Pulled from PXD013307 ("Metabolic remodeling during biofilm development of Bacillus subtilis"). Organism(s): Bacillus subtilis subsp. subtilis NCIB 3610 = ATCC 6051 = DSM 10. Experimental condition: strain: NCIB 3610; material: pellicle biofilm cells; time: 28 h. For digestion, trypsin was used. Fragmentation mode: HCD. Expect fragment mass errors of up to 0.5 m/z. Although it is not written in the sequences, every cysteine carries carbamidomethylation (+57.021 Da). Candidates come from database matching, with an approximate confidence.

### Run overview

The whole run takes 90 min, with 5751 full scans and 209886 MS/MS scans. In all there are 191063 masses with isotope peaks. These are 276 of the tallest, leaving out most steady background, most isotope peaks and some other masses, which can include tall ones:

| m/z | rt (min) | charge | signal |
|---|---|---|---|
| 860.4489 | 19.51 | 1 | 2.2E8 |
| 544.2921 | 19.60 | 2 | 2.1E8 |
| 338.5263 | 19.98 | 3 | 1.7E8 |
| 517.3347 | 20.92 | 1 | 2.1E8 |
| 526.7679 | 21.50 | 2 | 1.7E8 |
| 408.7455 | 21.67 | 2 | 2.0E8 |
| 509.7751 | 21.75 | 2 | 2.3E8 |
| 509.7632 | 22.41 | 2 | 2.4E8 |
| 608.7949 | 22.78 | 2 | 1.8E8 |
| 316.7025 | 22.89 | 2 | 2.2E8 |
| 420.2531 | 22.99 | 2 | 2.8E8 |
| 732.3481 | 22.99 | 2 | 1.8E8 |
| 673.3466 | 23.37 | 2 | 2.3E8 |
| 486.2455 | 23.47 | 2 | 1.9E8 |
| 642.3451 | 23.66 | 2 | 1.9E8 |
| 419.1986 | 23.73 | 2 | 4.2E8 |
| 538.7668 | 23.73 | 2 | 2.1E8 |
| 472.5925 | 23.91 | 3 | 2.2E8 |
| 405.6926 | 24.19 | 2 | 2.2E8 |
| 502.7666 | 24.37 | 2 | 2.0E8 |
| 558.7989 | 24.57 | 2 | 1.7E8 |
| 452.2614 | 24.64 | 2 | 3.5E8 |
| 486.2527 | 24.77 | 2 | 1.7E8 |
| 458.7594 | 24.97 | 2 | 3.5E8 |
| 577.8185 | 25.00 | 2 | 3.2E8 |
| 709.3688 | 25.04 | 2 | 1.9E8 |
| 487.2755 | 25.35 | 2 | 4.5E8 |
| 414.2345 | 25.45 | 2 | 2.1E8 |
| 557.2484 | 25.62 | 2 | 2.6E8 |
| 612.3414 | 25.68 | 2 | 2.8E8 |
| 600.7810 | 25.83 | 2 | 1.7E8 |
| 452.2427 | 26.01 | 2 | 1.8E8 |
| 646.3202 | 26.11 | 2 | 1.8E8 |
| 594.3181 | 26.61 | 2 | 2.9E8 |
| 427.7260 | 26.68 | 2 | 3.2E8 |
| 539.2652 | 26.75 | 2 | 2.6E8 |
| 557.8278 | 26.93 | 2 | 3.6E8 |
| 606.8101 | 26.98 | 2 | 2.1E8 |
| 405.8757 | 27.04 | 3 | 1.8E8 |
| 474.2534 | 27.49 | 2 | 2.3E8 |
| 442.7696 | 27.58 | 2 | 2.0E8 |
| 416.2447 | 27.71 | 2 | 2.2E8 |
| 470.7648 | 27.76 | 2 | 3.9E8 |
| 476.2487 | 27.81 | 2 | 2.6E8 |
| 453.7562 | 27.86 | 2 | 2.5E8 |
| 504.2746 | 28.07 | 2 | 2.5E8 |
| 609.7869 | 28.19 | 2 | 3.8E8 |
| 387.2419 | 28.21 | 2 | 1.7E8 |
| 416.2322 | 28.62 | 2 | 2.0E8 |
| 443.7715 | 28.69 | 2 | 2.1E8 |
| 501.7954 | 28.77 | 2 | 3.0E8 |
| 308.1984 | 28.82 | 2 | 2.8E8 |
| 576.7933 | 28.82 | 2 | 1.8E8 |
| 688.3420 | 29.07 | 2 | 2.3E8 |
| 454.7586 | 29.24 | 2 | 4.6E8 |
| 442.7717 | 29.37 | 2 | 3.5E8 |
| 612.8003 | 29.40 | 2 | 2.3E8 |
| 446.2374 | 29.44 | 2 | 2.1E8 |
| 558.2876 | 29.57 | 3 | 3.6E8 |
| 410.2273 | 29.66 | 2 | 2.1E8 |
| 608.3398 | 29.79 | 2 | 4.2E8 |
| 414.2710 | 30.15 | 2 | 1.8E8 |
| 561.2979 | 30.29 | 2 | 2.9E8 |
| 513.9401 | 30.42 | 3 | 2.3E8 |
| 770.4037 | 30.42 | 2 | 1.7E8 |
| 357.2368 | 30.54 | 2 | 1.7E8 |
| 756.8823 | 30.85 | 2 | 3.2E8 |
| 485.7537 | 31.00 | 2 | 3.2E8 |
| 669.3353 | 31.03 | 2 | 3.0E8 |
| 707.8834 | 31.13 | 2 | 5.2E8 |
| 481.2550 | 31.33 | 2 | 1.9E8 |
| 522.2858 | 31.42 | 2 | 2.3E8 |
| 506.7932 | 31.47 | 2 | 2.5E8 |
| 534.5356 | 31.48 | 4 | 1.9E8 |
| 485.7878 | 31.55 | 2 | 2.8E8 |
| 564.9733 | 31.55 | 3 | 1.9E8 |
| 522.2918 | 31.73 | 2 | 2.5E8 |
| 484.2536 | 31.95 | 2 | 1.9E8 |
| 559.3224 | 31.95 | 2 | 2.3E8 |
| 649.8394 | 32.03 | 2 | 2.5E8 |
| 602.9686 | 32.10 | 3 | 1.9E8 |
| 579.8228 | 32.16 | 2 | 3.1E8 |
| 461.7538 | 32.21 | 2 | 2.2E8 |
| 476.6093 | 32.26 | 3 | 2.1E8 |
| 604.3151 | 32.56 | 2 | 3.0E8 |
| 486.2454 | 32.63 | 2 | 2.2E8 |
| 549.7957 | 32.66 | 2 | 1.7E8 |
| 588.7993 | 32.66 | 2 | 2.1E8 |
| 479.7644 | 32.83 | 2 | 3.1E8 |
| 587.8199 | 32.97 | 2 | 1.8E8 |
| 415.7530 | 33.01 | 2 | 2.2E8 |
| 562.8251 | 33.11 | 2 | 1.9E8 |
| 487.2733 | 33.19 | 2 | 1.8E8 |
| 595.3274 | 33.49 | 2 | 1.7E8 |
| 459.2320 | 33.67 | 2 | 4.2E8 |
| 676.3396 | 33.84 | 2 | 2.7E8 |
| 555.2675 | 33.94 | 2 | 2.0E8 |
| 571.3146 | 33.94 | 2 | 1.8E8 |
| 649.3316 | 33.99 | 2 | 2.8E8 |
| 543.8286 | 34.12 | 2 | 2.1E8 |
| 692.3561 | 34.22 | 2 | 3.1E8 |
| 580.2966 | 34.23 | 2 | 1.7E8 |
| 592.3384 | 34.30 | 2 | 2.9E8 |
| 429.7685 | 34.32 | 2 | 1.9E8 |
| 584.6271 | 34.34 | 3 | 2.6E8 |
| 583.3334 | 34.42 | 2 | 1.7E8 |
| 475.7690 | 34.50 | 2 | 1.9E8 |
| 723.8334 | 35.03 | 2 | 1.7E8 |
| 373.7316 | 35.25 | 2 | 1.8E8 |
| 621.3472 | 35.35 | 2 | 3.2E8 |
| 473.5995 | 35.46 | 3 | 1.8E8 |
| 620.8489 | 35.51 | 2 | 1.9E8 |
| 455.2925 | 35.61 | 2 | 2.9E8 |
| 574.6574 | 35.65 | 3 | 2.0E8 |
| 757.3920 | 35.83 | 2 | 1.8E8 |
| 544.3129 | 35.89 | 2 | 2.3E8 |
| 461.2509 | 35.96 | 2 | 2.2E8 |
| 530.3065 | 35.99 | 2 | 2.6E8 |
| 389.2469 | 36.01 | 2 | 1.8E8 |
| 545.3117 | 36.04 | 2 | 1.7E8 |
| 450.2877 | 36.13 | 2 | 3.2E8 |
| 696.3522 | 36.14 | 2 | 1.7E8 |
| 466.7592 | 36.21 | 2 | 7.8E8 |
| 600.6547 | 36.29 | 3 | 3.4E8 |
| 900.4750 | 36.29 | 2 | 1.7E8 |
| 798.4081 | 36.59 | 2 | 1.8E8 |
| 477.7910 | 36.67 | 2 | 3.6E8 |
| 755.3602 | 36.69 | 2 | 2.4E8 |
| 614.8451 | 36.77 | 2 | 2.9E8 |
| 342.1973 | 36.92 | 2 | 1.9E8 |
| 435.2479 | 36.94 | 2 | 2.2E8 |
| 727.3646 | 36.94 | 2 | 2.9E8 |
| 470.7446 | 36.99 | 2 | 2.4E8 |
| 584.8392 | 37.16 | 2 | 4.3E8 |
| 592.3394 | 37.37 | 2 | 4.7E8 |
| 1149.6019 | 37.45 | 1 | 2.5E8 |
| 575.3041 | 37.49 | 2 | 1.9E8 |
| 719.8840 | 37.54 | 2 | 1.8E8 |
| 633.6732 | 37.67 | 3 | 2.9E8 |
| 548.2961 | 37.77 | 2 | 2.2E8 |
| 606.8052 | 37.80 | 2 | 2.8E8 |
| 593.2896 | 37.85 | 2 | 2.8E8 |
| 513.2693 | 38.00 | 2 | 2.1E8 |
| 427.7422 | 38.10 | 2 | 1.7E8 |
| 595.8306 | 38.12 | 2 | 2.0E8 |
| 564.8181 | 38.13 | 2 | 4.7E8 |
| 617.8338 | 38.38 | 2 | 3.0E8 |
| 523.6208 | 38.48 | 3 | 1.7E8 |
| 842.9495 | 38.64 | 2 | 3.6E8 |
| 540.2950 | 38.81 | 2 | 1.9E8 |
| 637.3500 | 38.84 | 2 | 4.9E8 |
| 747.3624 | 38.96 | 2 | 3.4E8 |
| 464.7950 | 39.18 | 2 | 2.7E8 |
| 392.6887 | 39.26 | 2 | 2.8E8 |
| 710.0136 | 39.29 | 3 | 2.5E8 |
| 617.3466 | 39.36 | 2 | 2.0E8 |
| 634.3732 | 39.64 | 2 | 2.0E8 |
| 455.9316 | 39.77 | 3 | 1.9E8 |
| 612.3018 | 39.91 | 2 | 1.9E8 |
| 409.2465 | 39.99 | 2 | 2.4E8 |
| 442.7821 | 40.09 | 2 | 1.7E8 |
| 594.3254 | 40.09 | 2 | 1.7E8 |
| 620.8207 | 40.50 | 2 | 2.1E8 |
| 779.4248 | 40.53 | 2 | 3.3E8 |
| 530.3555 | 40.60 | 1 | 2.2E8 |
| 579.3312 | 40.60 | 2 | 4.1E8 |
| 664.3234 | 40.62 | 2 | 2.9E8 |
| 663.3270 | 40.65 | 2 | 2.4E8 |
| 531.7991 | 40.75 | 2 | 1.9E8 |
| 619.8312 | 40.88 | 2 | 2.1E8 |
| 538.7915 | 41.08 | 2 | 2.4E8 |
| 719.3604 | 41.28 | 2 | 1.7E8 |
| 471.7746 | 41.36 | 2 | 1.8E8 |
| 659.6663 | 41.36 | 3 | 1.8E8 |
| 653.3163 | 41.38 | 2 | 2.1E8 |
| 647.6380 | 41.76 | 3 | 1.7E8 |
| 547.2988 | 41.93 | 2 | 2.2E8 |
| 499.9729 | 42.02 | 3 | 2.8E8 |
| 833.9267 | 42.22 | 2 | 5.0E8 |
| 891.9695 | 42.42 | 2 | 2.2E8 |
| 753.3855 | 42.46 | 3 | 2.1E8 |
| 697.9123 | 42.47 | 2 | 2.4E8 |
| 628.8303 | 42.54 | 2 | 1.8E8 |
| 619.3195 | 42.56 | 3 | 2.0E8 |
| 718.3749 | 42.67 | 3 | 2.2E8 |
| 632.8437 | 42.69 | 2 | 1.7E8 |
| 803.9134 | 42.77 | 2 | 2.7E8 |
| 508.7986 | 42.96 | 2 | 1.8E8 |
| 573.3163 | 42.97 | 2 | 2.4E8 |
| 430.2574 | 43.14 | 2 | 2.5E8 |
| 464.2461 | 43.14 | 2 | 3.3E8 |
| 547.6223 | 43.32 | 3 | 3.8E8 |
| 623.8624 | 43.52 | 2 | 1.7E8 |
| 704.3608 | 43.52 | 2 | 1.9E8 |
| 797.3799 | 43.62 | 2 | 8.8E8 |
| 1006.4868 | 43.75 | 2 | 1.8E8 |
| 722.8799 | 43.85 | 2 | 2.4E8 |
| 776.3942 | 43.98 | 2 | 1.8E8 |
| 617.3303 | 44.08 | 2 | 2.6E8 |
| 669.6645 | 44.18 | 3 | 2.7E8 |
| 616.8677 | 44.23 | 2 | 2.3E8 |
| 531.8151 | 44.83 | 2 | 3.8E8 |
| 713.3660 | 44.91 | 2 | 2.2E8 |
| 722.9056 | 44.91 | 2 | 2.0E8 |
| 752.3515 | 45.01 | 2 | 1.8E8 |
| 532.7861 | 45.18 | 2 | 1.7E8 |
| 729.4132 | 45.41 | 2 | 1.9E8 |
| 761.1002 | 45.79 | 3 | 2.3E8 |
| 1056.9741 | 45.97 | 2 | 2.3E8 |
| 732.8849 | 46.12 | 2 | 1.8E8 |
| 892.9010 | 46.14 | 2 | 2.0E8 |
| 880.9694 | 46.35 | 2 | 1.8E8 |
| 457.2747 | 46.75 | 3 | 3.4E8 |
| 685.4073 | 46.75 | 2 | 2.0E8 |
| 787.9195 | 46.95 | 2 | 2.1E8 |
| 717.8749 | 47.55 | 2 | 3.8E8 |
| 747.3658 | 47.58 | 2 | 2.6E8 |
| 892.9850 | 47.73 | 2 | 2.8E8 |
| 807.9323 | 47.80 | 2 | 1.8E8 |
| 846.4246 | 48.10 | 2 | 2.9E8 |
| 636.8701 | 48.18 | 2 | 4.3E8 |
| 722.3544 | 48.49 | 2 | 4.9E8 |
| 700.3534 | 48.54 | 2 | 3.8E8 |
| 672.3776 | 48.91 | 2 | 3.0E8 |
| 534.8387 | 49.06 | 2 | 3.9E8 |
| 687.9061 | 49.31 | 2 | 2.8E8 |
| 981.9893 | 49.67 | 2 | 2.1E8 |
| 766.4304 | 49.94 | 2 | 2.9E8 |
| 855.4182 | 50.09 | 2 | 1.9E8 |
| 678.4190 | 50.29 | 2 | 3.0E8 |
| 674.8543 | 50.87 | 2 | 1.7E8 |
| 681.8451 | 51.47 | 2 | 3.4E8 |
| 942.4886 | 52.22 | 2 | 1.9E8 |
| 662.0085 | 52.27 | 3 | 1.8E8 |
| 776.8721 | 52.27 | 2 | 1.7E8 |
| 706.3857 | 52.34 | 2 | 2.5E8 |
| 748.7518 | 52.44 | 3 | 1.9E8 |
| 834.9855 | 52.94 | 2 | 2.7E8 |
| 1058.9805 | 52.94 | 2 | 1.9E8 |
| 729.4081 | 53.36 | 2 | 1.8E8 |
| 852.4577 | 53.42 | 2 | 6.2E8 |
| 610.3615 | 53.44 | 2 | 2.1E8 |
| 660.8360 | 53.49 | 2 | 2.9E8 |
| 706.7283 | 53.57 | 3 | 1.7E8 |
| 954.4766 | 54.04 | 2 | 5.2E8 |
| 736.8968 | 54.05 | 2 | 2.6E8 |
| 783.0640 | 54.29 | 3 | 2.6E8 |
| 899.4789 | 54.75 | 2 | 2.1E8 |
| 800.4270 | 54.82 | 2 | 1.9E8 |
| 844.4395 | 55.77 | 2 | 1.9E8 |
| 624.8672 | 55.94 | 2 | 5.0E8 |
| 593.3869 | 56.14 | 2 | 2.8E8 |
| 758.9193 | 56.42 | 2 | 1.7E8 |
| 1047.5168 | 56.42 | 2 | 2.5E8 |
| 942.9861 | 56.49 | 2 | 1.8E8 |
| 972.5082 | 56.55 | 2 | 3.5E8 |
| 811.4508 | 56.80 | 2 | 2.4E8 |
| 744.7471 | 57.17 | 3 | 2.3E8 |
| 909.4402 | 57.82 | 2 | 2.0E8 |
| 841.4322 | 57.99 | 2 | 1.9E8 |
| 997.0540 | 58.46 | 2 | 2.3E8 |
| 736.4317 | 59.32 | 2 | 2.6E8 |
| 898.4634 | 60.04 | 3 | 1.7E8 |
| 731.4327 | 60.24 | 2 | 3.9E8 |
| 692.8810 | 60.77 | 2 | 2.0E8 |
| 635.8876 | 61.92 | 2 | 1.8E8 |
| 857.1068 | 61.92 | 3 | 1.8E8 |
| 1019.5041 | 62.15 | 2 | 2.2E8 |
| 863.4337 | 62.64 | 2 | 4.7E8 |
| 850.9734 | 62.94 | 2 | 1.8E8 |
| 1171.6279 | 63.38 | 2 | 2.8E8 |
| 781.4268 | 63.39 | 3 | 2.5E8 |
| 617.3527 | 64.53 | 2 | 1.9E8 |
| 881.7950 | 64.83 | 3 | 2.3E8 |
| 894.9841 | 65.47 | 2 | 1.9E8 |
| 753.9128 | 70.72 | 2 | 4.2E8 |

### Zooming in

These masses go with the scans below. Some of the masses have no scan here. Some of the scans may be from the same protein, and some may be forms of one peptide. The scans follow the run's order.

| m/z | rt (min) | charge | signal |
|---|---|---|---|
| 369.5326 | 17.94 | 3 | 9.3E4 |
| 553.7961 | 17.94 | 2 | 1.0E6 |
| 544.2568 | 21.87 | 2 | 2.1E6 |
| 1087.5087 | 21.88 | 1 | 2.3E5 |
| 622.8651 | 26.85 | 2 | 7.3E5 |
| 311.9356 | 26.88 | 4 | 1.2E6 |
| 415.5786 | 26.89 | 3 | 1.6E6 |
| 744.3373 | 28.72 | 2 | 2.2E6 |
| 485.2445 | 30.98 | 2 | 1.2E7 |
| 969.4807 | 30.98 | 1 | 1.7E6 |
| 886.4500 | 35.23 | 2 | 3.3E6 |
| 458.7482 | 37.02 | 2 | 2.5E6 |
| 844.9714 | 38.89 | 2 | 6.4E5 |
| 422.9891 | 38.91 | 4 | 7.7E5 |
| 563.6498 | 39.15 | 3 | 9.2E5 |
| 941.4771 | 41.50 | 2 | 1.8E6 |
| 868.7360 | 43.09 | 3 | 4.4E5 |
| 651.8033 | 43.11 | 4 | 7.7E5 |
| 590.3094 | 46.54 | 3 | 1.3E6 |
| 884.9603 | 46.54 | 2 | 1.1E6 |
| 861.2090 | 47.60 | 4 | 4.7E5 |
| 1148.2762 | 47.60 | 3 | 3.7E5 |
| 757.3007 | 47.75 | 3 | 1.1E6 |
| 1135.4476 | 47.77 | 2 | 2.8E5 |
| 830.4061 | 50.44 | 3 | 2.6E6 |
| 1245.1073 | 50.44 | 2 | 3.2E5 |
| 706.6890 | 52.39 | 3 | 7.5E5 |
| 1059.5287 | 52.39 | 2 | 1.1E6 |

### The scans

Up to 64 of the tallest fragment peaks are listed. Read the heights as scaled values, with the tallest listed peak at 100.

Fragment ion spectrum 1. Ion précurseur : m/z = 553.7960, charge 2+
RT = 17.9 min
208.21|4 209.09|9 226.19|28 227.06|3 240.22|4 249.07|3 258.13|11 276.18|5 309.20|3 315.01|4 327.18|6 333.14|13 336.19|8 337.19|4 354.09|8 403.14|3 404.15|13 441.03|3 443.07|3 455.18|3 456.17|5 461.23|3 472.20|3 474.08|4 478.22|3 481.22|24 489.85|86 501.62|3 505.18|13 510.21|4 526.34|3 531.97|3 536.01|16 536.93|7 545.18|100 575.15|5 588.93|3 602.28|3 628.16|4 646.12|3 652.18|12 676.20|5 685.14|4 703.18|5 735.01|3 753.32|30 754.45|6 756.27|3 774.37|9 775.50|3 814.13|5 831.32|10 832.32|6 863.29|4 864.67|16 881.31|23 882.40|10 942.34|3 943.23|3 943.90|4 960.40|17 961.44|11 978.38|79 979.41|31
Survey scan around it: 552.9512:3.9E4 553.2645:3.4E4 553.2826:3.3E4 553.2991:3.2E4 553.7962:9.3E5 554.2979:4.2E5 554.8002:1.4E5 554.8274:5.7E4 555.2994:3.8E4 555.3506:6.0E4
Top candidate: KPQTFTAGEK, firm, 99%
Labelled peaks: {"545.18": "prec-H2O^2+", "489.85": "y9^2+", "978.38": "y9", "979.41": "y9 M+1", "753.32": "y7", "226.19": "b2", "881.31": "y8", "960.40": "b9", "333.14": "y3", "505.18": "y5", "404.15": "y4", "652.18": "y6", "258.13": "y2-H2O", "882.40": "y8 M+1", "831.32": "b8", "209.09": "b2-NH3", "774.37": "b7", "354.09": "b3", "336.19": "b3-H2O", "754.45": "y7 M+1", "832.32": "b8 M+1", "276.18": "y2", "208.21": "b2-H2O", "315.01": "y3-H2O", "863.29": "y8-H2O", "942.34": "b9-H2O", "602.28": "b5", "775.50": "b7 M+1", "455.18": "b4", "756.27": "b7-H2O"}

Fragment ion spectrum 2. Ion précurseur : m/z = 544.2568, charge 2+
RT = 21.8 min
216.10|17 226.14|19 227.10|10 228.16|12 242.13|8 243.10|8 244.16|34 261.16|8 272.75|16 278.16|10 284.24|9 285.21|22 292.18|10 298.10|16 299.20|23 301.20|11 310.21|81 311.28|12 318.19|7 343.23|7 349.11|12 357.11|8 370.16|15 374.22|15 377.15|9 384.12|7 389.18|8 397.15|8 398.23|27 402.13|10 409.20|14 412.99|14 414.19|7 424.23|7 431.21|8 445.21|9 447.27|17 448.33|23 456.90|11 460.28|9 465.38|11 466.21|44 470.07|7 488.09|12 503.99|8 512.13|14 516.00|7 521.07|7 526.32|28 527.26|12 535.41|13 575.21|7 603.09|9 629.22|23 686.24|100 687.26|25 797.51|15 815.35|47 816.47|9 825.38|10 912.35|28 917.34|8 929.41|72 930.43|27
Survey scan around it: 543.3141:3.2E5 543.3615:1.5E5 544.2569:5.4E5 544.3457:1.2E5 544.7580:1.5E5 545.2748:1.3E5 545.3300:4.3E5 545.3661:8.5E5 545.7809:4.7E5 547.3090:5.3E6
Top candidate: SANEGYGVYK, firm, 99%
Labelled peaks: {"686.24": "y6", "310.21": "y2", "929.41": "y8", "815.35": "y7", "466.21": "y4", "912.35": "y8-NH3", "930.43": "y8 M+1", "687.26": "y6 M+1", "629.22": "y5", "374.22": "a4", "409.20": "y3", "535.41": "prec-H2O^2+", "465.38": "y8^2+", "292.18": "y2-H2O", "402.13": "b4", "816.47": "y7 M+1", "431.21": "a5", "384.12": "b4-H2O"}

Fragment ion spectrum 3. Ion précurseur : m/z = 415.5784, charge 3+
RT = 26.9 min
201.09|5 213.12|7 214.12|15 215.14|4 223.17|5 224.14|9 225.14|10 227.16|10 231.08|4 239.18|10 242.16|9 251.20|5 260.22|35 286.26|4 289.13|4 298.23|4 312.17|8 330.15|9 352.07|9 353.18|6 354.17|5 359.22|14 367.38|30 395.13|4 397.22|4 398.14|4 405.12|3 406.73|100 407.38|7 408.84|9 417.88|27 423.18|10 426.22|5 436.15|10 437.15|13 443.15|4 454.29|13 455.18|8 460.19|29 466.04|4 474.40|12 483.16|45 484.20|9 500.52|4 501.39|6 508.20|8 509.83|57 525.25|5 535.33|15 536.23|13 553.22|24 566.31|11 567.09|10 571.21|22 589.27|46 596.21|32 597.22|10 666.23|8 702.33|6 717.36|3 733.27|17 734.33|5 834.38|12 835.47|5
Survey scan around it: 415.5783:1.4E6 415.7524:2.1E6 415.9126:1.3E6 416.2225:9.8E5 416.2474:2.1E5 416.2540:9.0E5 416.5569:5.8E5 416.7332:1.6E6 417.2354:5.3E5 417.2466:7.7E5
Top candidate: IIALTHIGHNR, firm, 99%
Labelled peaks: {"509.83": "y9^2+", "483.16": "y4", "596.21": "y5", "367.38": "y6^2+", "417.88": "y7^2+", "733.27": "y6", "474.40": "y8^2+", "834.38": "y7", "566.31": "y10^2+", "227.16": "b2", "597.22": "y5 M+1", "242.16": "y4^2+", "484.20": "y4 M+1", "426.22": "y3", "734.33": "y6 M+1", "835.47": "y7 M+1", "289.13": "y2", "298.23": "b3"}

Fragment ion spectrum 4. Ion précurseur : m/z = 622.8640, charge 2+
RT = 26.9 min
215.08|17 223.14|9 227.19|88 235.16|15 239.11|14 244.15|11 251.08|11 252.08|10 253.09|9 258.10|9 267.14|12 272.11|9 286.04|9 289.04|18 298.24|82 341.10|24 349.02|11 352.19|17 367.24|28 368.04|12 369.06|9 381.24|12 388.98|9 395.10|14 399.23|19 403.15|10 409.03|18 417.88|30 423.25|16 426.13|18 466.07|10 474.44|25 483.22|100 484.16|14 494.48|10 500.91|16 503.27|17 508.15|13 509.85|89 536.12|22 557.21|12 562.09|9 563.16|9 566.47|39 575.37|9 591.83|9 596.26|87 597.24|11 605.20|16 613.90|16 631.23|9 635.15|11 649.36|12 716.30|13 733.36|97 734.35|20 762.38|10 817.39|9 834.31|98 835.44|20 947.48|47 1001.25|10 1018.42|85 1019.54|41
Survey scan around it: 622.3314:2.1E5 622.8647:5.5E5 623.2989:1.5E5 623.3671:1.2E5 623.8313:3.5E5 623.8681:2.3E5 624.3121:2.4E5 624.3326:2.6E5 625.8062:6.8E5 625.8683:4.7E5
The same neutral mass as scan 3, at another charge and at about the same time. Recurring here: that scan's y5, y6, y6^2+, y7, y7^2+, y8^2+, y9^2+ and y10^2+.
Top candidate: IIALTHIGHNR, firm, 99%
Labelled peaks: {"483.22": "y4", "834.31": "y7", "733.36": "y6", "509.85": "y9^2+", "227.19": "b2", "596.26": "y5", "1018.42": "y9", "298.24": "b3", "947.48": "y8", "1019.54": "y9 M+1", "566.47": "y10^2+", "417.88": "y7^2+", "367.24": "y6^2+", "474.44": "y8^2+", "835.44": "y7 M+1", "734.35": "y6 M+1", "289.04": "y2", "426.13": "y3", "613.90": "prec-H2O^2+", "484.16": "y4 M+1", "716.30": "y6-NH3", "649.36": "b6", "597.24": "y5 M+1", "762.38": "b7", "272.11": "y2-NH3", "817.39": "y7-NH3"}

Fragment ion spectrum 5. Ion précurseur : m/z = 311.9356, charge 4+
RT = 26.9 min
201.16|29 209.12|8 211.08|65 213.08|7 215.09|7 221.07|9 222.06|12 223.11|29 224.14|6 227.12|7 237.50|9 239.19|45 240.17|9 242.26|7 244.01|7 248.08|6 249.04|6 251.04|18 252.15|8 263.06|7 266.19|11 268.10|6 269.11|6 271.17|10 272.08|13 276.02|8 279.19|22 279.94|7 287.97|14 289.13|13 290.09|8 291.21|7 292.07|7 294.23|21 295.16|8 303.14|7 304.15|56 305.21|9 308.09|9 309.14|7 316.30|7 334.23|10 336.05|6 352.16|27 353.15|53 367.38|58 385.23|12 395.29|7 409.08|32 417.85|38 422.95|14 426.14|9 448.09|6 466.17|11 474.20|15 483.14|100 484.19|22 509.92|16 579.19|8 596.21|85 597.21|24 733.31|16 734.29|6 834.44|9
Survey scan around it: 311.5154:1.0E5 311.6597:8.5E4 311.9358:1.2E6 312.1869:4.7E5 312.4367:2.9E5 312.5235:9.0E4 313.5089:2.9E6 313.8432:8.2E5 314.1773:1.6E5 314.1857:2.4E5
The same neutral mass as scan 3, at another charge and at about the same time. Shared peaks include that scan's y4, y5, y6, y6^2+, y7, y7^2+, y8^2+ and y9^2+.
Top candidate: IIALTHIGHNR, firm, 99%
Labelled peaks: {"483.14": "y4", "596.21": "y5", "367.38": "y6^2+", "417.85": "y7^2+", "597.21": "y5 M+1", "484.19": "y4 M+1", "733.31": "y6", "509.92": "y9^2+", "474.20": "y8^2+", "272.08": "y2-NH3", "271.17": "y2-H2O", "834.44": "y7", "426.14": "y3", "209.12": "b2-H2O", "227.12": "b2", "734.29": "y6 M+1"}

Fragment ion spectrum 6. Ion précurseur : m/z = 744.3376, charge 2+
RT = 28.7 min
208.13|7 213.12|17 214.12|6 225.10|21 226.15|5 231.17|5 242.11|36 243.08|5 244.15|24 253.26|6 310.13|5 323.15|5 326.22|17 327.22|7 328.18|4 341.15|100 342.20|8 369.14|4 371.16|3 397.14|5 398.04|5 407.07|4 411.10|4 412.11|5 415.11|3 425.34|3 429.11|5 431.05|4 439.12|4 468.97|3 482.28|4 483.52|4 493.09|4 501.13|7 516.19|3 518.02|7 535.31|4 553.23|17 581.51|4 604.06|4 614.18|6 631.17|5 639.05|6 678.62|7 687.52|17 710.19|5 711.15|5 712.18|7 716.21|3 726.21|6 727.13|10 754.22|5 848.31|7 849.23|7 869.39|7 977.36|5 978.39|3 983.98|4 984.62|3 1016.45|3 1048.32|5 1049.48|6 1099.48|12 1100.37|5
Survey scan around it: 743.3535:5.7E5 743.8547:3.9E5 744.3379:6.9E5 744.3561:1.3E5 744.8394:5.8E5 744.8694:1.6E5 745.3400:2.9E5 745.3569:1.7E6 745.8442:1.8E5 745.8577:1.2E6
Top candidate: LQFDDDSNPDPPK, firm, 99%
Labelled peaks: {"341.15": "y3", "242.11": "b2", "244.15": "y2", "225.10": "b2-NH3", "553.23": "y5", "1099.48": "y10", "869.39": "y8", "1100.37": "y10 M+1", "323.15": "y3-H2O", "535.31": "y5-H2O", "716.21": "b6-H2O", "371.16": "b3-H2O"}

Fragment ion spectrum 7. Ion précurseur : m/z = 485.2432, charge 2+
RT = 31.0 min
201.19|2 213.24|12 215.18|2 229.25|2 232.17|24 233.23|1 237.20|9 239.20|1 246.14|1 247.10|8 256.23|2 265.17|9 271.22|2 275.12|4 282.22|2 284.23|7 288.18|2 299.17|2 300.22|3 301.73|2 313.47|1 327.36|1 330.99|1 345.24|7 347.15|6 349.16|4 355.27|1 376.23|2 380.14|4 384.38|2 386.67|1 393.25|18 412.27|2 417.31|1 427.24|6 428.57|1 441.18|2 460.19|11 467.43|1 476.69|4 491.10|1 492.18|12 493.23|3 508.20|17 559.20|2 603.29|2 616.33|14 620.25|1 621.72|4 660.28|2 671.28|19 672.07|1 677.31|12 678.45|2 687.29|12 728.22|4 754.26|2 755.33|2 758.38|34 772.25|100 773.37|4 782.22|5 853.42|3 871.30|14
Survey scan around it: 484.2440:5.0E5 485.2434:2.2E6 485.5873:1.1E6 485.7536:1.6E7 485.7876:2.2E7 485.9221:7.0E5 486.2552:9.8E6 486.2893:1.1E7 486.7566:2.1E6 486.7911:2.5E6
Top candidate: EYGQFLGR, firm, 99%
Labelled peaks: {"232.17": "y2", "492.18": "y4", "677.31": "y6", "460.19": "b4-H2O", "265.17": "a2", "345.24": "y3", "275.12": "b2-H2O", "493.23": "y4 M+1", "660.28": "y6-NH3", "678.45": "y6 M+1"}

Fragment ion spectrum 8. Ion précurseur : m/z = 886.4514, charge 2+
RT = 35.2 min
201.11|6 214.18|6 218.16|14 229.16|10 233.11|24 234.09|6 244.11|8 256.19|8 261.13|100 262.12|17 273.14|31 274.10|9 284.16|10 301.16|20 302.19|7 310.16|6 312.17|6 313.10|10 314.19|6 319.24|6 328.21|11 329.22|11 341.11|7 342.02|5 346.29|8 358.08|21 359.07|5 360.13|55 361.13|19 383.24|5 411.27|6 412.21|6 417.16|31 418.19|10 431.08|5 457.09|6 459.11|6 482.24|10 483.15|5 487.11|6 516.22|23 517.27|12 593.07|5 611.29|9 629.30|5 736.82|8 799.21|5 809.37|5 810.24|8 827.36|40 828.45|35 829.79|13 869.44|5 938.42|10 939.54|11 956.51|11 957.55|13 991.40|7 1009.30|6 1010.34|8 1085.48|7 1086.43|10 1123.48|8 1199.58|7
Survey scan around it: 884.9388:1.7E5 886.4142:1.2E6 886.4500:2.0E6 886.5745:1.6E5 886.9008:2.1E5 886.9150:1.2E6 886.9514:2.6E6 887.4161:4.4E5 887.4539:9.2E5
Top candidate: MEVVNNEEPTIVAQAK, firm, 99%
Labelled peaks: {"261.13": "b2", "360.13": "b3", "827.36": "y8", "417.16": "y4", "233.11": "a2", "516.22": "y5", "361.13": "b3 M+1", "218.16": "y2", "329.22": "y3-NH3", "956.51": "y9", "939.54": "y9-NH3", "328.21": "y3-H2O", "418.19": "y4 M+1", "938.42": "y9-H2O", "611.29": "y6-H2O", "346.29": "y3", "1085.48": "y10", "1199.58": "y11", "459.11": "b4", "201.11": "y2-NH3", "431.08": "a4", "809.37": "y8-H2O", "629.30": "y6", "799.21": "b7-NH3"}

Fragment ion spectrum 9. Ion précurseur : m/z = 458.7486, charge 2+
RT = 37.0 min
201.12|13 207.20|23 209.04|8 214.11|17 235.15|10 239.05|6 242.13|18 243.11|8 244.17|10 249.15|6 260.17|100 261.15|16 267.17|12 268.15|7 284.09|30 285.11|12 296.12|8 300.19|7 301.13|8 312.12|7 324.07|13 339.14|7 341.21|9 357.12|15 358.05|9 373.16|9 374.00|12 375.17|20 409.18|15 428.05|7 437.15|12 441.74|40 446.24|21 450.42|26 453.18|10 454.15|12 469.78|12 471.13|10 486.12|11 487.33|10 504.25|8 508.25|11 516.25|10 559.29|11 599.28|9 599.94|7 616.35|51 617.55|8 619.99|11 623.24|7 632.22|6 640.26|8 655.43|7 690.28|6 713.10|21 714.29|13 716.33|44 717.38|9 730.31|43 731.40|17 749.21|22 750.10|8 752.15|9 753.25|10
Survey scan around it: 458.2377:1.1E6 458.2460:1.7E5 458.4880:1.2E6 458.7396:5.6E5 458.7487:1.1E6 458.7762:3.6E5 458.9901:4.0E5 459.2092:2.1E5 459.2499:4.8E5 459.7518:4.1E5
Top candidate: WNGLADLK, firm, 99%
Labelled peaks: {"260.17": "y2", "616.35": "y6", "730.31": "y7", "284.09": "b2-NH3", "446.24": "y4", "375.17": "y3", "242.13": "y2-H2O", "731.40": "y7 M+1", "454.15": "b4-NH3", "559.29": "y5", "471.13": "b4", "453.18": "b4-H2O", "599.28": "y6-NH3", "640.26": "b6-NH3", "301.13": "b2"}

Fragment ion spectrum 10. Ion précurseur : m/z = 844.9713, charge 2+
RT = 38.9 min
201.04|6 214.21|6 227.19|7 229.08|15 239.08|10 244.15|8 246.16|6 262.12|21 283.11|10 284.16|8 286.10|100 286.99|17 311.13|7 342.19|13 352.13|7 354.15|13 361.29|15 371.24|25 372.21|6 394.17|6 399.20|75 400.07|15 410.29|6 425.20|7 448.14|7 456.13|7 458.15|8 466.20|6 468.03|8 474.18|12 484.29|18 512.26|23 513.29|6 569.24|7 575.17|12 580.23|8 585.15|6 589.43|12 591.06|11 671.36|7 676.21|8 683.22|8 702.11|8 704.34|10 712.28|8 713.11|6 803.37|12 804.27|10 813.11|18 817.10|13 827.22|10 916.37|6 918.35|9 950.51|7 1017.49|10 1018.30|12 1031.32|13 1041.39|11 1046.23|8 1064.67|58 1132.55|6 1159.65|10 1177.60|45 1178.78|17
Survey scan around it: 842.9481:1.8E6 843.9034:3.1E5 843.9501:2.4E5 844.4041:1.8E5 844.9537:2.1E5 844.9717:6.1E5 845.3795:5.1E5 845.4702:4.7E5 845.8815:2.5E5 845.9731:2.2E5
Top candidate: GIDLIIGGHTHTLVDK, firm, 99%
Labelled peaks: {"286.10": "b3", "399.20": "b4", "1064.67": "y10", "1177.60": "y11", "371.24": "a4", "512.26": "b5", "262.12": "y2", "484.29": "a5", "1178.78": "y11 M+1", "361.29": "y3", "400.07": "b4 M+1", "474.18": "y4", "575.17": "y5", "589.43": "y11^2+", "712.28": "y6", "244.15": "y2-H2O", "580.23": "y11-H2O^2+", "950.51": "y8", "513.29": "b5 M+1"}

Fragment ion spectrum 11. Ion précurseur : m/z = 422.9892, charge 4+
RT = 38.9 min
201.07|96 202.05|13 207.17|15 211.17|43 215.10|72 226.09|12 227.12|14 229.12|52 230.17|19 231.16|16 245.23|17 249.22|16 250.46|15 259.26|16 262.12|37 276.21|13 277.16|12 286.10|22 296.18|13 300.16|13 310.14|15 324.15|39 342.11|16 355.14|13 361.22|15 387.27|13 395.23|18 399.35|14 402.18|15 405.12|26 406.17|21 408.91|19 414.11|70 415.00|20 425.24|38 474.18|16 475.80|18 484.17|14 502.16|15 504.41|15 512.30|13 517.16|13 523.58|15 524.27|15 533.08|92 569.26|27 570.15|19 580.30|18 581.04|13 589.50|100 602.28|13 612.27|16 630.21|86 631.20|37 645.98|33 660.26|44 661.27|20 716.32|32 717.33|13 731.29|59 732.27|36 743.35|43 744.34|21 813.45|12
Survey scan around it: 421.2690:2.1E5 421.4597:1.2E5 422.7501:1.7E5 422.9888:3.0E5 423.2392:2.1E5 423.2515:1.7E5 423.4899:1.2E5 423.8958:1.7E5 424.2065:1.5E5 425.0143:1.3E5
Same neutral mass as scan 10, at another charge and at about the same time. The peaks in common include that scan's b3, b4, b5, y2, y3, y4 and y11^2+.
Top candidate: GIDLIIGGHTHTLVDK, firm, 99%
Labelled peaks: {"589.50": "y11^2+", "533.08": "y10^2+", "262.12": "y2", "645.98": "y12^2+", "286.10": "b3", "475.80": "y8^2+", "474.18": "y4", "504.41": "y9^2+", "361.22": "y3", "399.35": "b4", "512.30": "b5", "813.45": "y7"}

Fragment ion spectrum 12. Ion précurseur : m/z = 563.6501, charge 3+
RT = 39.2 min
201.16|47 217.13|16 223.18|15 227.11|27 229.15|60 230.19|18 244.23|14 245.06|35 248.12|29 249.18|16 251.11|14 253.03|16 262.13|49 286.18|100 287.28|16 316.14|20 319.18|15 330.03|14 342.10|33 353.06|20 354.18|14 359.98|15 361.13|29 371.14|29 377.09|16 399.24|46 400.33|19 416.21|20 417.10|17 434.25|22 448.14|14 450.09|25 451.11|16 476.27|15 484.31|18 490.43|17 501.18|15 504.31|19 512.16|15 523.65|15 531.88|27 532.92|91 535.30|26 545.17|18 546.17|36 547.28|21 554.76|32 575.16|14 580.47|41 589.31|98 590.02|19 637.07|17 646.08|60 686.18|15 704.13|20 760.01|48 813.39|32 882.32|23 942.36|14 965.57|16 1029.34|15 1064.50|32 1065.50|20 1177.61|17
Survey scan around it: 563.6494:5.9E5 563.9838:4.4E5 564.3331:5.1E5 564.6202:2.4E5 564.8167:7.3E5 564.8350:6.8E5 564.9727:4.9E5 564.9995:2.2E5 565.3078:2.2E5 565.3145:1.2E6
The same neutral mass as scan 10, at another charge and at about the same time. Shared peaks include that scan's b3, b4, b5, y2, y3, y10, y11 and y11^2+.
Top candidate: GIDLIIGGHTHTLVDK, firm, 99%
Labelled peaks: {"286.18": "b3", "589.31": "y11^2+", "532.92": "y10^2+", "646.08": "y12^2+", "262.13": "y2", "760.01": "y14^2+", "399.24": "b4", "245.06": "y2-NH3", "813.39": "y7", "1064.50": "y10", "361.13": "y3", "1065.50": "y10 M+1", "504.31": "y9^2+", "484.31": "a5", "1177.61": "y11", "512.16": "b5"}

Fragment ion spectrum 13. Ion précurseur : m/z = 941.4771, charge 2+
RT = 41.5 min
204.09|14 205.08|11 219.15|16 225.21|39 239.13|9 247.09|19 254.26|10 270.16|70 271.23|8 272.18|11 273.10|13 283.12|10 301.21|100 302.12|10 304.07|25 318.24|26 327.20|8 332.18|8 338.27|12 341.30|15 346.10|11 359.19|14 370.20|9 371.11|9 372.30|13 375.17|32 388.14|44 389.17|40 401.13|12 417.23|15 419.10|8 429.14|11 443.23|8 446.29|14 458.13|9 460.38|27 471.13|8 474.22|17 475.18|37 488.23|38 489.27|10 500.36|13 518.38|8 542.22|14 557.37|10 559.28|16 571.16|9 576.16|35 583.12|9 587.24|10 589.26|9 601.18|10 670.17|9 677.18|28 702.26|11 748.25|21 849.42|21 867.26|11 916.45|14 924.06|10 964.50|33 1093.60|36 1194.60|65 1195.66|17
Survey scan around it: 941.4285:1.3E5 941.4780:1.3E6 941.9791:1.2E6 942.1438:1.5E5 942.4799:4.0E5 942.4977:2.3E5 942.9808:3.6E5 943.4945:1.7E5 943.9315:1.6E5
Top candidate: VAVFGLTTEDTATTSSPGK, firm, 99%
Labelled peaks: {"301.21": "y3", "270.16": "b3", "1194.60": "y12", "388.14": "y4", "475.18": "y5", "1093.60": "y11", "576.16": "y6", "964.50": "y10", "677.18": "y7", "748.25": "y8", "849.42": "y9", "474.22": "b5", "1195.66": "y12 M+1", "559.28": "a6 or y6-NH3", "417.23": "b4", "446.29": "a5", "204.09": "y2", "587.24": "b6", "283.12": "y3-H2O", "371.11": "y4-NH3", "458.13": "y5-NH3", "370.20": "y4-H2O"}

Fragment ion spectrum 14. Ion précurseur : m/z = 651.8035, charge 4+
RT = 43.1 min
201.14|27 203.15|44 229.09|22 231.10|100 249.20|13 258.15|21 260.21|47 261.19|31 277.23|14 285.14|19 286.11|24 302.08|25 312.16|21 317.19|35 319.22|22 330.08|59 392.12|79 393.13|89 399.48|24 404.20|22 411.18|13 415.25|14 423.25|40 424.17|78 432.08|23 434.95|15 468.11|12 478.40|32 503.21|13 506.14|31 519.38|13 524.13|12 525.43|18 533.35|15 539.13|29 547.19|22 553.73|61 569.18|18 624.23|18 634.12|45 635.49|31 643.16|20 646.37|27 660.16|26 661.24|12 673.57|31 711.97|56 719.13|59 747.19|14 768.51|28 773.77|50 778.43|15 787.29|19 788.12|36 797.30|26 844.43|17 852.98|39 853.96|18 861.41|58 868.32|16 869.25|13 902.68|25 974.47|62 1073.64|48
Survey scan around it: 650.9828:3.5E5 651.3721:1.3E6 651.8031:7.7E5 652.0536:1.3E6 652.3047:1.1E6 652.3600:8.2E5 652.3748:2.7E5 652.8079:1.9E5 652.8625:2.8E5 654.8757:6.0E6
Top candidate: DGLWDLTVMHTNDTHAHLDDAAR, firm, 99%
Labelled peaks: {"553.73": "y10^2+", "719.13": "y13^2+", "711.97": "y19^3+", "773.77": "y20^3+", "852.98": "y15^2+", "317.19": "y3", "635.49": "b11^2+", "673.57": "y18^3+", "660.16": "y6", "797.30": "y7", "902.68": "y16^2+", "399.48": "y7^2+", "286.11": "b3", "432.08": "y4", "547.19": "y5", "229.09": "y2-NH3", "258.15": "a3", "787.29": "y14^2+ or b21^3+", "569.18": "b5-H2O or y15^3+", "525.43": "y14^3+", "868.32": "y8", "434.95": "y8^2+", "415.25": "y4-NH3", "503.21": "y9^2+", "661.24": "y6 M+1"}

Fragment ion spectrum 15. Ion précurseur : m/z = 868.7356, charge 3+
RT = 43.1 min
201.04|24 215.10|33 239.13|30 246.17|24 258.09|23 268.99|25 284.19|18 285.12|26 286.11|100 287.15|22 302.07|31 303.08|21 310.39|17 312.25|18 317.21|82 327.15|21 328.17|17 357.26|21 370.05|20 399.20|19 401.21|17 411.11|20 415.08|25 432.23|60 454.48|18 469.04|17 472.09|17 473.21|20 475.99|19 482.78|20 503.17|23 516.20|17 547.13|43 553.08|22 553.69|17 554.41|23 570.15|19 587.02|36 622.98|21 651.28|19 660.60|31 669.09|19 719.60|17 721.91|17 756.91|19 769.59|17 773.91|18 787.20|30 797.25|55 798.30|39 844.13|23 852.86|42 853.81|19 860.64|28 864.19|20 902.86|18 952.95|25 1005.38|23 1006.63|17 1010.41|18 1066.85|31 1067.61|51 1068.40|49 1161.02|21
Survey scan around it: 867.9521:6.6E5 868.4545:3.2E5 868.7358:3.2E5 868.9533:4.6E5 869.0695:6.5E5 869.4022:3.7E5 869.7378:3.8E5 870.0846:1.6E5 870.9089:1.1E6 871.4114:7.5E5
The same neutral mass as scan 14, at another charge and at about the same time. The peaks in common include scan 14's y4, y5, y6, y7, y7^2+, y15^2+, y16^2+ and y20^3+.
Top candidate: DGLWDLTVMHTNDTHAHLDDAAR, firm, 99%
Labelled peaks: {"286.11": "b3", "317.21": "y3", "432.23": "y4", "797.25": "y7", "547.13": "y5", "852.86": "y15^2+", "587.02": "b5", "660.60": "y6", "1066.85": "y19^2+", "787.20": "y14^2+ or b21^3+", "415.08": "y4-NH3", "952.95": "y17^2+", "246.17": "y2", "258.09": "a3", "1005.38": "y9", "399.20": "y7^2+", "902.86": "y16^2+", "773.91": "y20^3+", "472.09": "b4"}

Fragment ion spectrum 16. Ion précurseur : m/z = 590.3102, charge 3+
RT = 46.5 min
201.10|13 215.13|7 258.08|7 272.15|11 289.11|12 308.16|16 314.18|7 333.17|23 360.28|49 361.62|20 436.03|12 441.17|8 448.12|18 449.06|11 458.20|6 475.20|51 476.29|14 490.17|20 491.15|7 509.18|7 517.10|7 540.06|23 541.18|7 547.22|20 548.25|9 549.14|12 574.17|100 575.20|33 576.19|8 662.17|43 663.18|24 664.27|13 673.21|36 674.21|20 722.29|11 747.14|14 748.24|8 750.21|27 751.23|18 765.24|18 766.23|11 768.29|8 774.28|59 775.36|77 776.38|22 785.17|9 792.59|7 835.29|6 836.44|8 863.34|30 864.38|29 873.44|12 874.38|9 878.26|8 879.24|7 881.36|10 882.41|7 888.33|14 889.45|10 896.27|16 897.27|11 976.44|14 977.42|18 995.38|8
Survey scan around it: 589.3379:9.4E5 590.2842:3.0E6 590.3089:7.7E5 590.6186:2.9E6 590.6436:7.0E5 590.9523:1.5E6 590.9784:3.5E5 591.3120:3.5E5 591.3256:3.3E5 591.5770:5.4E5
Top candidate: EAGIHPYILLDVDGEK, firm, 99%
Labelled peaks: {"775.36": "y7", "662.17": "y6", "663.18": "y6 M+1", "333.17": "y3", "776.38": "y7 M+1", "547.22": "y5", "490.17": "b5-H2O", "448.12": "y4", "976.44": "b9-H2O", "888.33": "y8", "201.10": "b2", "881.36": "b8", "785.17": "y14^2+", "548.25": "y5 M+1", "768.29": "b7", "441.17": "b8^2+", "491.15": "b5-H2O M+1", "882.41": "b8 M+1"}

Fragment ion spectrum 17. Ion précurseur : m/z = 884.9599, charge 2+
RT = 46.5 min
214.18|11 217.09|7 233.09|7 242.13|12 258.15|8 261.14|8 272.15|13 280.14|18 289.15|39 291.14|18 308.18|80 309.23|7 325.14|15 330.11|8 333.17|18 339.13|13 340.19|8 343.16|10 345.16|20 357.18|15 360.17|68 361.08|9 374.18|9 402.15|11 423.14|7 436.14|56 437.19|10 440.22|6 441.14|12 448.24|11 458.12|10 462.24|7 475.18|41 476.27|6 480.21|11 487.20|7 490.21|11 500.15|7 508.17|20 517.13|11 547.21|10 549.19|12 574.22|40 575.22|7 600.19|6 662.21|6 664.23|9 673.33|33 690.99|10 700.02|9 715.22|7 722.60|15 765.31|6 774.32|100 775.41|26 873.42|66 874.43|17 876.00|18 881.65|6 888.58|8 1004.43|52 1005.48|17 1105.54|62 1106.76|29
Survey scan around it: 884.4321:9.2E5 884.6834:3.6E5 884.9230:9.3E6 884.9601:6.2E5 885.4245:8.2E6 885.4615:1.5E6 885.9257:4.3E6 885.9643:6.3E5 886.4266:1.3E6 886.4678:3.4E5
Same neutral mass as scan 16, at another charge and at about the same time. Recurring here: scan 16's b8, y3, y4, y5, y6 and y8.
Top candidate: EAGIHPYILLDVDGEK, firm, 99%
Labelled peaks: {"508.17": "b5", "876.00": "prec-H2O^2+", "333.17": "y3", "480.21": "a5", "490.21": "b5-H2O", "448.24": "y4", "343.16": "a4", "547.21": "y5", "700.02": "y12^2+", "888.58": "y8", "881.65": "b8", "662.21": "y6"}

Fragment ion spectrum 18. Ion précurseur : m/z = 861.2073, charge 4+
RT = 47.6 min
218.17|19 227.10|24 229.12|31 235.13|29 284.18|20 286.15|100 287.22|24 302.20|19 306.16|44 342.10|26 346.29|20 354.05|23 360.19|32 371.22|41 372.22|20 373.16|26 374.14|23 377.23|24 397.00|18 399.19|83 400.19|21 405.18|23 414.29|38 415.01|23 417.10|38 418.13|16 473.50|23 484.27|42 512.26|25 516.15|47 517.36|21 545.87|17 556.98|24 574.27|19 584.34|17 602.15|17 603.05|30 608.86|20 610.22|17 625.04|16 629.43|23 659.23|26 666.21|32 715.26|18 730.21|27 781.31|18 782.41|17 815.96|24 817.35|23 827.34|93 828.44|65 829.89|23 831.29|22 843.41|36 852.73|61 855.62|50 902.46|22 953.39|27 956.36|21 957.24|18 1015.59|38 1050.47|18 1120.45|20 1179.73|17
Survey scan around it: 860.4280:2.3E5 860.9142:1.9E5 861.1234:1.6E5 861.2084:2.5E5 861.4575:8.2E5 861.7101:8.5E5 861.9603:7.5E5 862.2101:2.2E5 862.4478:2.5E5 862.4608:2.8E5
Relative to scan 8, the neutral mass is about 1669.91 Da heavier. Shared peaks include scan 8's y2, y3, y4, y5, y6, y8 and y9.
Top candidate: GIDLIIGGHTHTLVDKMEVVNNEEPTIVAQAK, good, 90%
Labelled peaks: {"286.15": "b3", "827.34": "y8", "399.19": "b4", "516.15": "y5", "414.29": "y8^2+", "1015.59": "b19^2+", "417.10": "y4", "730.21": "y7", "512.26": "b5", "629.43": "y6", "956.36": "y9", "400.19": "b4 M+1", "346.29": "y3", "218.17": "y2"}

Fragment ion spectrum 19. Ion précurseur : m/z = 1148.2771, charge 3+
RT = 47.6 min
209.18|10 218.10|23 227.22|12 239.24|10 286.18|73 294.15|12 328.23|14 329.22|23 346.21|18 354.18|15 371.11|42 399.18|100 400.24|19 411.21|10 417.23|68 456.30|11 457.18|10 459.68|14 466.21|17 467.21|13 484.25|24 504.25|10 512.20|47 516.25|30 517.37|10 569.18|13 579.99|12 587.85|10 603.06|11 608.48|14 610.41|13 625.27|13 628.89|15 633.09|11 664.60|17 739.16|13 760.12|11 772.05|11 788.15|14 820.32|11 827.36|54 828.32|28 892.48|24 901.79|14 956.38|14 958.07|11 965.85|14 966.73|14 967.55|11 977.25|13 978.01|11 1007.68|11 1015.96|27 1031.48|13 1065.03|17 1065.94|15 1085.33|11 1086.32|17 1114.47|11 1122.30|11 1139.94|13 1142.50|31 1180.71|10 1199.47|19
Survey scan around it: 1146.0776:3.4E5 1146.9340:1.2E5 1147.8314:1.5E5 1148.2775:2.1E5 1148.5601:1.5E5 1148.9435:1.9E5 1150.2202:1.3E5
Top candidate: GIDLIIGGHTHTLVDKMEVVNNEEPTIVAQAK isolated at M+1, firm, 98%
Labelled peaks: {"399.18": "b4", "286.18": "b3", "417.23": "y4", "827.36": "y8", "512.20": "b5", "516.25": "y5", "828.32": "y8 M+1", "1015.96": "b19^2+", "892.48": "b17-H2O^2+", "484.25": "a5", "218.10": "y2", "1199.47": "y11", "400.24": "b4 M+1", "346.21": "y3", "1065.03": "b20^2+", "901.79": "y24^3+ or b17^2+", "608.48": "b12^2+", "956.38": "y9", "625.27": "b6", "1122.30": "b21^2+", "772.05": "b15^2+", "1114.47": "b11 or y20^2+", "209.18": "y4^2+", "517.37": "y5 M+1"}

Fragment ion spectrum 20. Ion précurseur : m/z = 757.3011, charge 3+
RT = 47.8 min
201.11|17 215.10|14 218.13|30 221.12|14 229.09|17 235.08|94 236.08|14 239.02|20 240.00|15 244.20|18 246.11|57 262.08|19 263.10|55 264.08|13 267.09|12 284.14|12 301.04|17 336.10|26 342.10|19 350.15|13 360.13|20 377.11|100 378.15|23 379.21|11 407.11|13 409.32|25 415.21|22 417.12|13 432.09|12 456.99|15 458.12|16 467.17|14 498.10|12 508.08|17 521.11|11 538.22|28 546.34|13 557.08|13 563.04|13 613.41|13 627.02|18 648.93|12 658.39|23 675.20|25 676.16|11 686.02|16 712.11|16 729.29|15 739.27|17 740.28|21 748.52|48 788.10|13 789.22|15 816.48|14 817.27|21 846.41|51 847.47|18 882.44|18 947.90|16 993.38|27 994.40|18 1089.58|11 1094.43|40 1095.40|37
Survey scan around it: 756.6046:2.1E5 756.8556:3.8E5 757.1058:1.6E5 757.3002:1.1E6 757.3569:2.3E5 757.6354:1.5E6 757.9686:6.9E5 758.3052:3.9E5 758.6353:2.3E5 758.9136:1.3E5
Top candidate: MMNMMGYDAMTFGNHEFDK, firm, 99%
Labelled peaks: {"377.11": "b3", "235.08": "a2", "263.10": "b2", "846.41": "y7", "1094.43": "y9", "538.22": "y4", "993.38": "y8", "409.32": "y3 or y10^3+", "675.20": "y5", "378.15": "b3 M+1", "262.08": "y2", "847.47": "y7 M+1", "994.40": "y8 M+1", "508.08": "b4", "789.22": "y6 or b14-H2O^2+", "816.48": "y14^2+", "788.10": "y13^2+", "613.41": "y10^2+", "648.93": "y11^2+", "676.16": "y5 M+1"}

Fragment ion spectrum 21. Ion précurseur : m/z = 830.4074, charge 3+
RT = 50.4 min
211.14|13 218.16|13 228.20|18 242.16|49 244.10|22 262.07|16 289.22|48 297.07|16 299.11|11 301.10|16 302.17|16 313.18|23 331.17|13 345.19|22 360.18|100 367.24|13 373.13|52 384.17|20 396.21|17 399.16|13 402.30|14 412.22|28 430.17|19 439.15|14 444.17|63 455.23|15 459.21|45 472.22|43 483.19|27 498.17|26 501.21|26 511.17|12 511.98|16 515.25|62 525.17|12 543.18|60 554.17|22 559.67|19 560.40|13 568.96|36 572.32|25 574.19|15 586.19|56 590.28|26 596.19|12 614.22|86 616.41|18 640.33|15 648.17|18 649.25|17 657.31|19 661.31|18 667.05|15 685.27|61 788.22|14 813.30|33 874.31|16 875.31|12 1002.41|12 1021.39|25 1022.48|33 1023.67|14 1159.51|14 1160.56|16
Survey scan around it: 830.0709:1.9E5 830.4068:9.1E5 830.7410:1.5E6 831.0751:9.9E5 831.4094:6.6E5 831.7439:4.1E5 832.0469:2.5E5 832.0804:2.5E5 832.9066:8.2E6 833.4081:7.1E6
Top candidate: YHFEAPEFPIVSANVDVSNEPK, firm, 99%
Labelled peaks: {"444.17": "y8^2+", "373.13": "y3", "289.22": "b4^2+", "501.21": "y9^2+", "1021.39": "b8 or y19^2+", "244.10": "y2", "559.67": "b9^2+", "430.17": "b3-H2O", "616.41": "b10^2+", "648.17": "b5", "301.10": "b2", "874.31": "b7", "574.19": "y5", "1159.51": "y11", "788.22": "y7", "1002.41": "b18^2+", "511.17": "b8^2+"}

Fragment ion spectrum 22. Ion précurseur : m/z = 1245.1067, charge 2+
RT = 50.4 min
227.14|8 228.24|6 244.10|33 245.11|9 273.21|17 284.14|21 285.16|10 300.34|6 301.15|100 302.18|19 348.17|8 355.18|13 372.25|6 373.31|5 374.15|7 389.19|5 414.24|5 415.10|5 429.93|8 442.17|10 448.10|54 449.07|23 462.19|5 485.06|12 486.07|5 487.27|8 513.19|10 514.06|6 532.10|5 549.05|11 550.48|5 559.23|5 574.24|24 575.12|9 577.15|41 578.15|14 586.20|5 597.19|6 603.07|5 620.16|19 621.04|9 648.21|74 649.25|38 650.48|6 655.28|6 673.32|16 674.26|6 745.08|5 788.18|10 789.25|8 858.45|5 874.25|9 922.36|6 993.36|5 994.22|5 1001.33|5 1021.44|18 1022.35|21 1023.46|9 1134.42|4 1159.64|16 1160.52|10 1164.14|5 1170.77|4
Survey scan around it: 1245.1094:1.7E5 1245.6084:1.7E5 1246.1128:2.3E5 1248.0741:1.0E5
Same neutral mass as scan 21, in a different charge state and at about the same time. Recurring here: that scan's b2, b5, b7, y2, y5 and y11.
Top candidate: YHFEAPEFPIVSANVDVSNEPK, firm, 99%
Labelled peaks: {"301.15": "b2", "648.21": "b5", "448.10": "b3", "577.15": "b4", "649.25": "b5 M+1", "244.10": "y2", "574.24": "y5", "620.16": "a5", "1021.44": "b8", "273.21": "a2", "673.32": "y6", "1159.64": "y11", "578.15": "b4 M+1", "355.18": "y3-H2O", "1160.52": "y11 M+1", "575.12": "y5 M+1", "874.25": "b7", "227.14": "y2-NH3", "487.27": "y4", "674.26": "y6 M+1", "655.28": "y6-H2O", "559.23": "b4-H2O", "993.36": "a8", "1001.33": "y9"}

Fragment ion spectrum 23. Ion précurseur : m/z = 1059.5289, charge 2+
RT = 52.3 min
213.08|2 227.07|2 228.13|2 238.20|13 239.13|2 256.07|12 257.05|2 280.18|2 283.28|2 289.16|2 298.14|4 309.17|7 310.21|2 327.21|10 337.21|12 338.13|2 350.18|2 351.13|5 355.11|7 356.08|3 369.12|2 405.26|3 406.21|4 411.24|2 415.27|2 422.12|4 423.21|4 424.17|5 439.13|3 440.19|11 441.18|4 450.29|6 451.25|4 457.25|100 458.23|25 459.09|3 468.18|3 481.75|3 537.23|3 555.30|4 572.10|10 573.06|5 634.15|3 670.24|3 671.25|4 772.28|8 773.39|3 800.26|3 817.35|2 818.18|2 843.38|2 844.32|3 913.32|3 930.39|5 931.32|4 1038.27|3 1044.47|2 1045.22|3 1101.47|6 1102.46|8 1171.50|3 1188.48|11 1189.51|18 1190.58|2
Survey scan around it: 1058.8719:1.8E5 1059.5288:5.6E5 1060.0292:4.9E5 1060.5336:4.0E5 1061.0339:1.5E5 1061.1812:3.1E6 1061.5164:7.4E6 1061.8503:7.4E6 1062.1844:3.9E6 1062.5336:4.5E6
Top candidate: GPTVLSDFLSGNSATVDPANR, firm, 99%
Labelled peaks: {"457.25": "y4", "458.23": "y4 M+1", "238.20": "b3-H2O", "337.21": "b4-H2O", "256.07": "b3", "440.19": "a5 or y4-NH3", "1188.48": "y12 or b12", "327.21": "a4", "572.10": "y5", "772.28": "y7", "355.11": "b4", "1101.47": "y11", "450.29": "b5-H2O", "573.06": "y5 M+1", "671.25": "y6", "555.30": "b6", "773.39": "y7 M+1", "439.13": "y4-H2O", "537.23": "b6-H2O", "670.24": "b7", "468.18": "b5", "913.32": "y9-NH3", "289.16": "y2", "817.35": "b8", "843.38": "y8", "1044.47": "y10"}

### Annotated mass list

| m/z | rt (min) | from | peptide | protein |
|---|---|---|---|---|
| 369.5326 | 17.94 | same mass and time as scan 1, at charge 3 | KPQTFTAGEK | yfkN |
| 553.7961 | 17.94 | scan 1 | KPQTFTAGEK | yfkN |
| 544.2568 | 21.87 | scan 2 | SANEGYGVYK | yfkN |
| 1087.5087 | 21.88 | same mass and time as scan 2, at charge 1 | SANEGYGVYK | yfkN |
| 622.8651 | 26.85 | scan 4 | IIALTHIGHNR | yfkN |
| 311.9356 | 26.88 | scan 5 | IIALTHIGHNR | yfkN |
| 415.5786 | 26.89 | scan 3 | IIALTHIGHNR | yfkN |
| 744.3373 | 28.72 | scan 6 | LQFDDDSNPDPPK | yfkN |
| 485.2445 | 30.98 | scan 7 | EYGQFLGR | yfkN |
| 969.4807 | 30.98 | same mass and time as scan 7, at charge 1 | EYGQFLGR | yfkN |
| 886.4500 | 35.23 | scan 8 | MEVVNNEEPTIVAQAK | yfkN |
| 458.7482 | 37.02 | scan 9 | WNGLADLK | yfkN |
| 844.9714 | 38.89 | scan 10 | GIDLIIGGHTHTLVDK | yfkN |
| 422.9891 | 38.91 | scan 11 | GIDLIIGGHTHTLVDK | yfkN |
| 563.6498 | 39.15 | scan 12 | GIDLIIGGHTHTLVDK | yfkN |
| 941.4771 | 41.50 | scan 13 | VAVFGLTTEDTATTSSPGK | yfkN |
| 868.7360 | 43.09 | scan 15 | DGLWDLTVMHTNDTHAHLDDAAR | yfkN |
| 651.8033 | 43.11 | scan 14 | DGLWDLTVMHTNDTHAHLDDAAR | yfkN |
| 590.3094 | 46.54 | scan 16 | EAGIHPYILLDVDGEK | yfkN |
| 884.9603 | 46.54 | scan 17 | EAGIHPYILLDVDGEK | yfkN |
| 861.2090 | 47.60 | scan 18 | GIDLIIGGHTHTLVDKMEVVNNEEPTIVAQAK | yfkN |
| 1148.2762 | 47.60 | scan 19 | GIDLIIGGHTHTLVDKMEVVNNEEPTIVAQAK isolated at M+1 | yfkN |
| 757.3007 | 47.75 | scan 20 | MMNMMGYDAMTFGNHEFDK | yfkN |
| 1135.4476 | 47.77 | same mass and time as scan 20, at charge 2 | MMNMMGYDAMTFGNHEFDK | yfkN |
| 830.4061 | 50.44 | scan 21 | YHFEAPEFPIVSANVDVSNEPK | yfkN |
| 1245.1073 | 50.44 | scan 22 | YHFEAPEFPIVSANVDVSNEPK | yfkN |
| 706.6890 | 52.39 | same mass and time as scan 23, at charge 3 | GPTVLSDFLSGNSATVDPANR | yfkN |
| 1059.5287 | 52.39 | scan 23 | GPTVLSDFLSGNSATVDPANR | yfkN |

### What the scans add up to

- Scans 1, 2, 3, 4, 5, 6, 7, 8, 9, 10, 11, 12, 13, 14, 15, 16, 17, 18, 19, 20, 21, 22 and 23: 15 peptides of Trifunctional nucleotide phosphoesterase protein YfkN (yfkN, O34313). These scans cover residues 641-686, 719-788, 795-804, 806-840, 867-877 and 887-926 of its 1462 residues.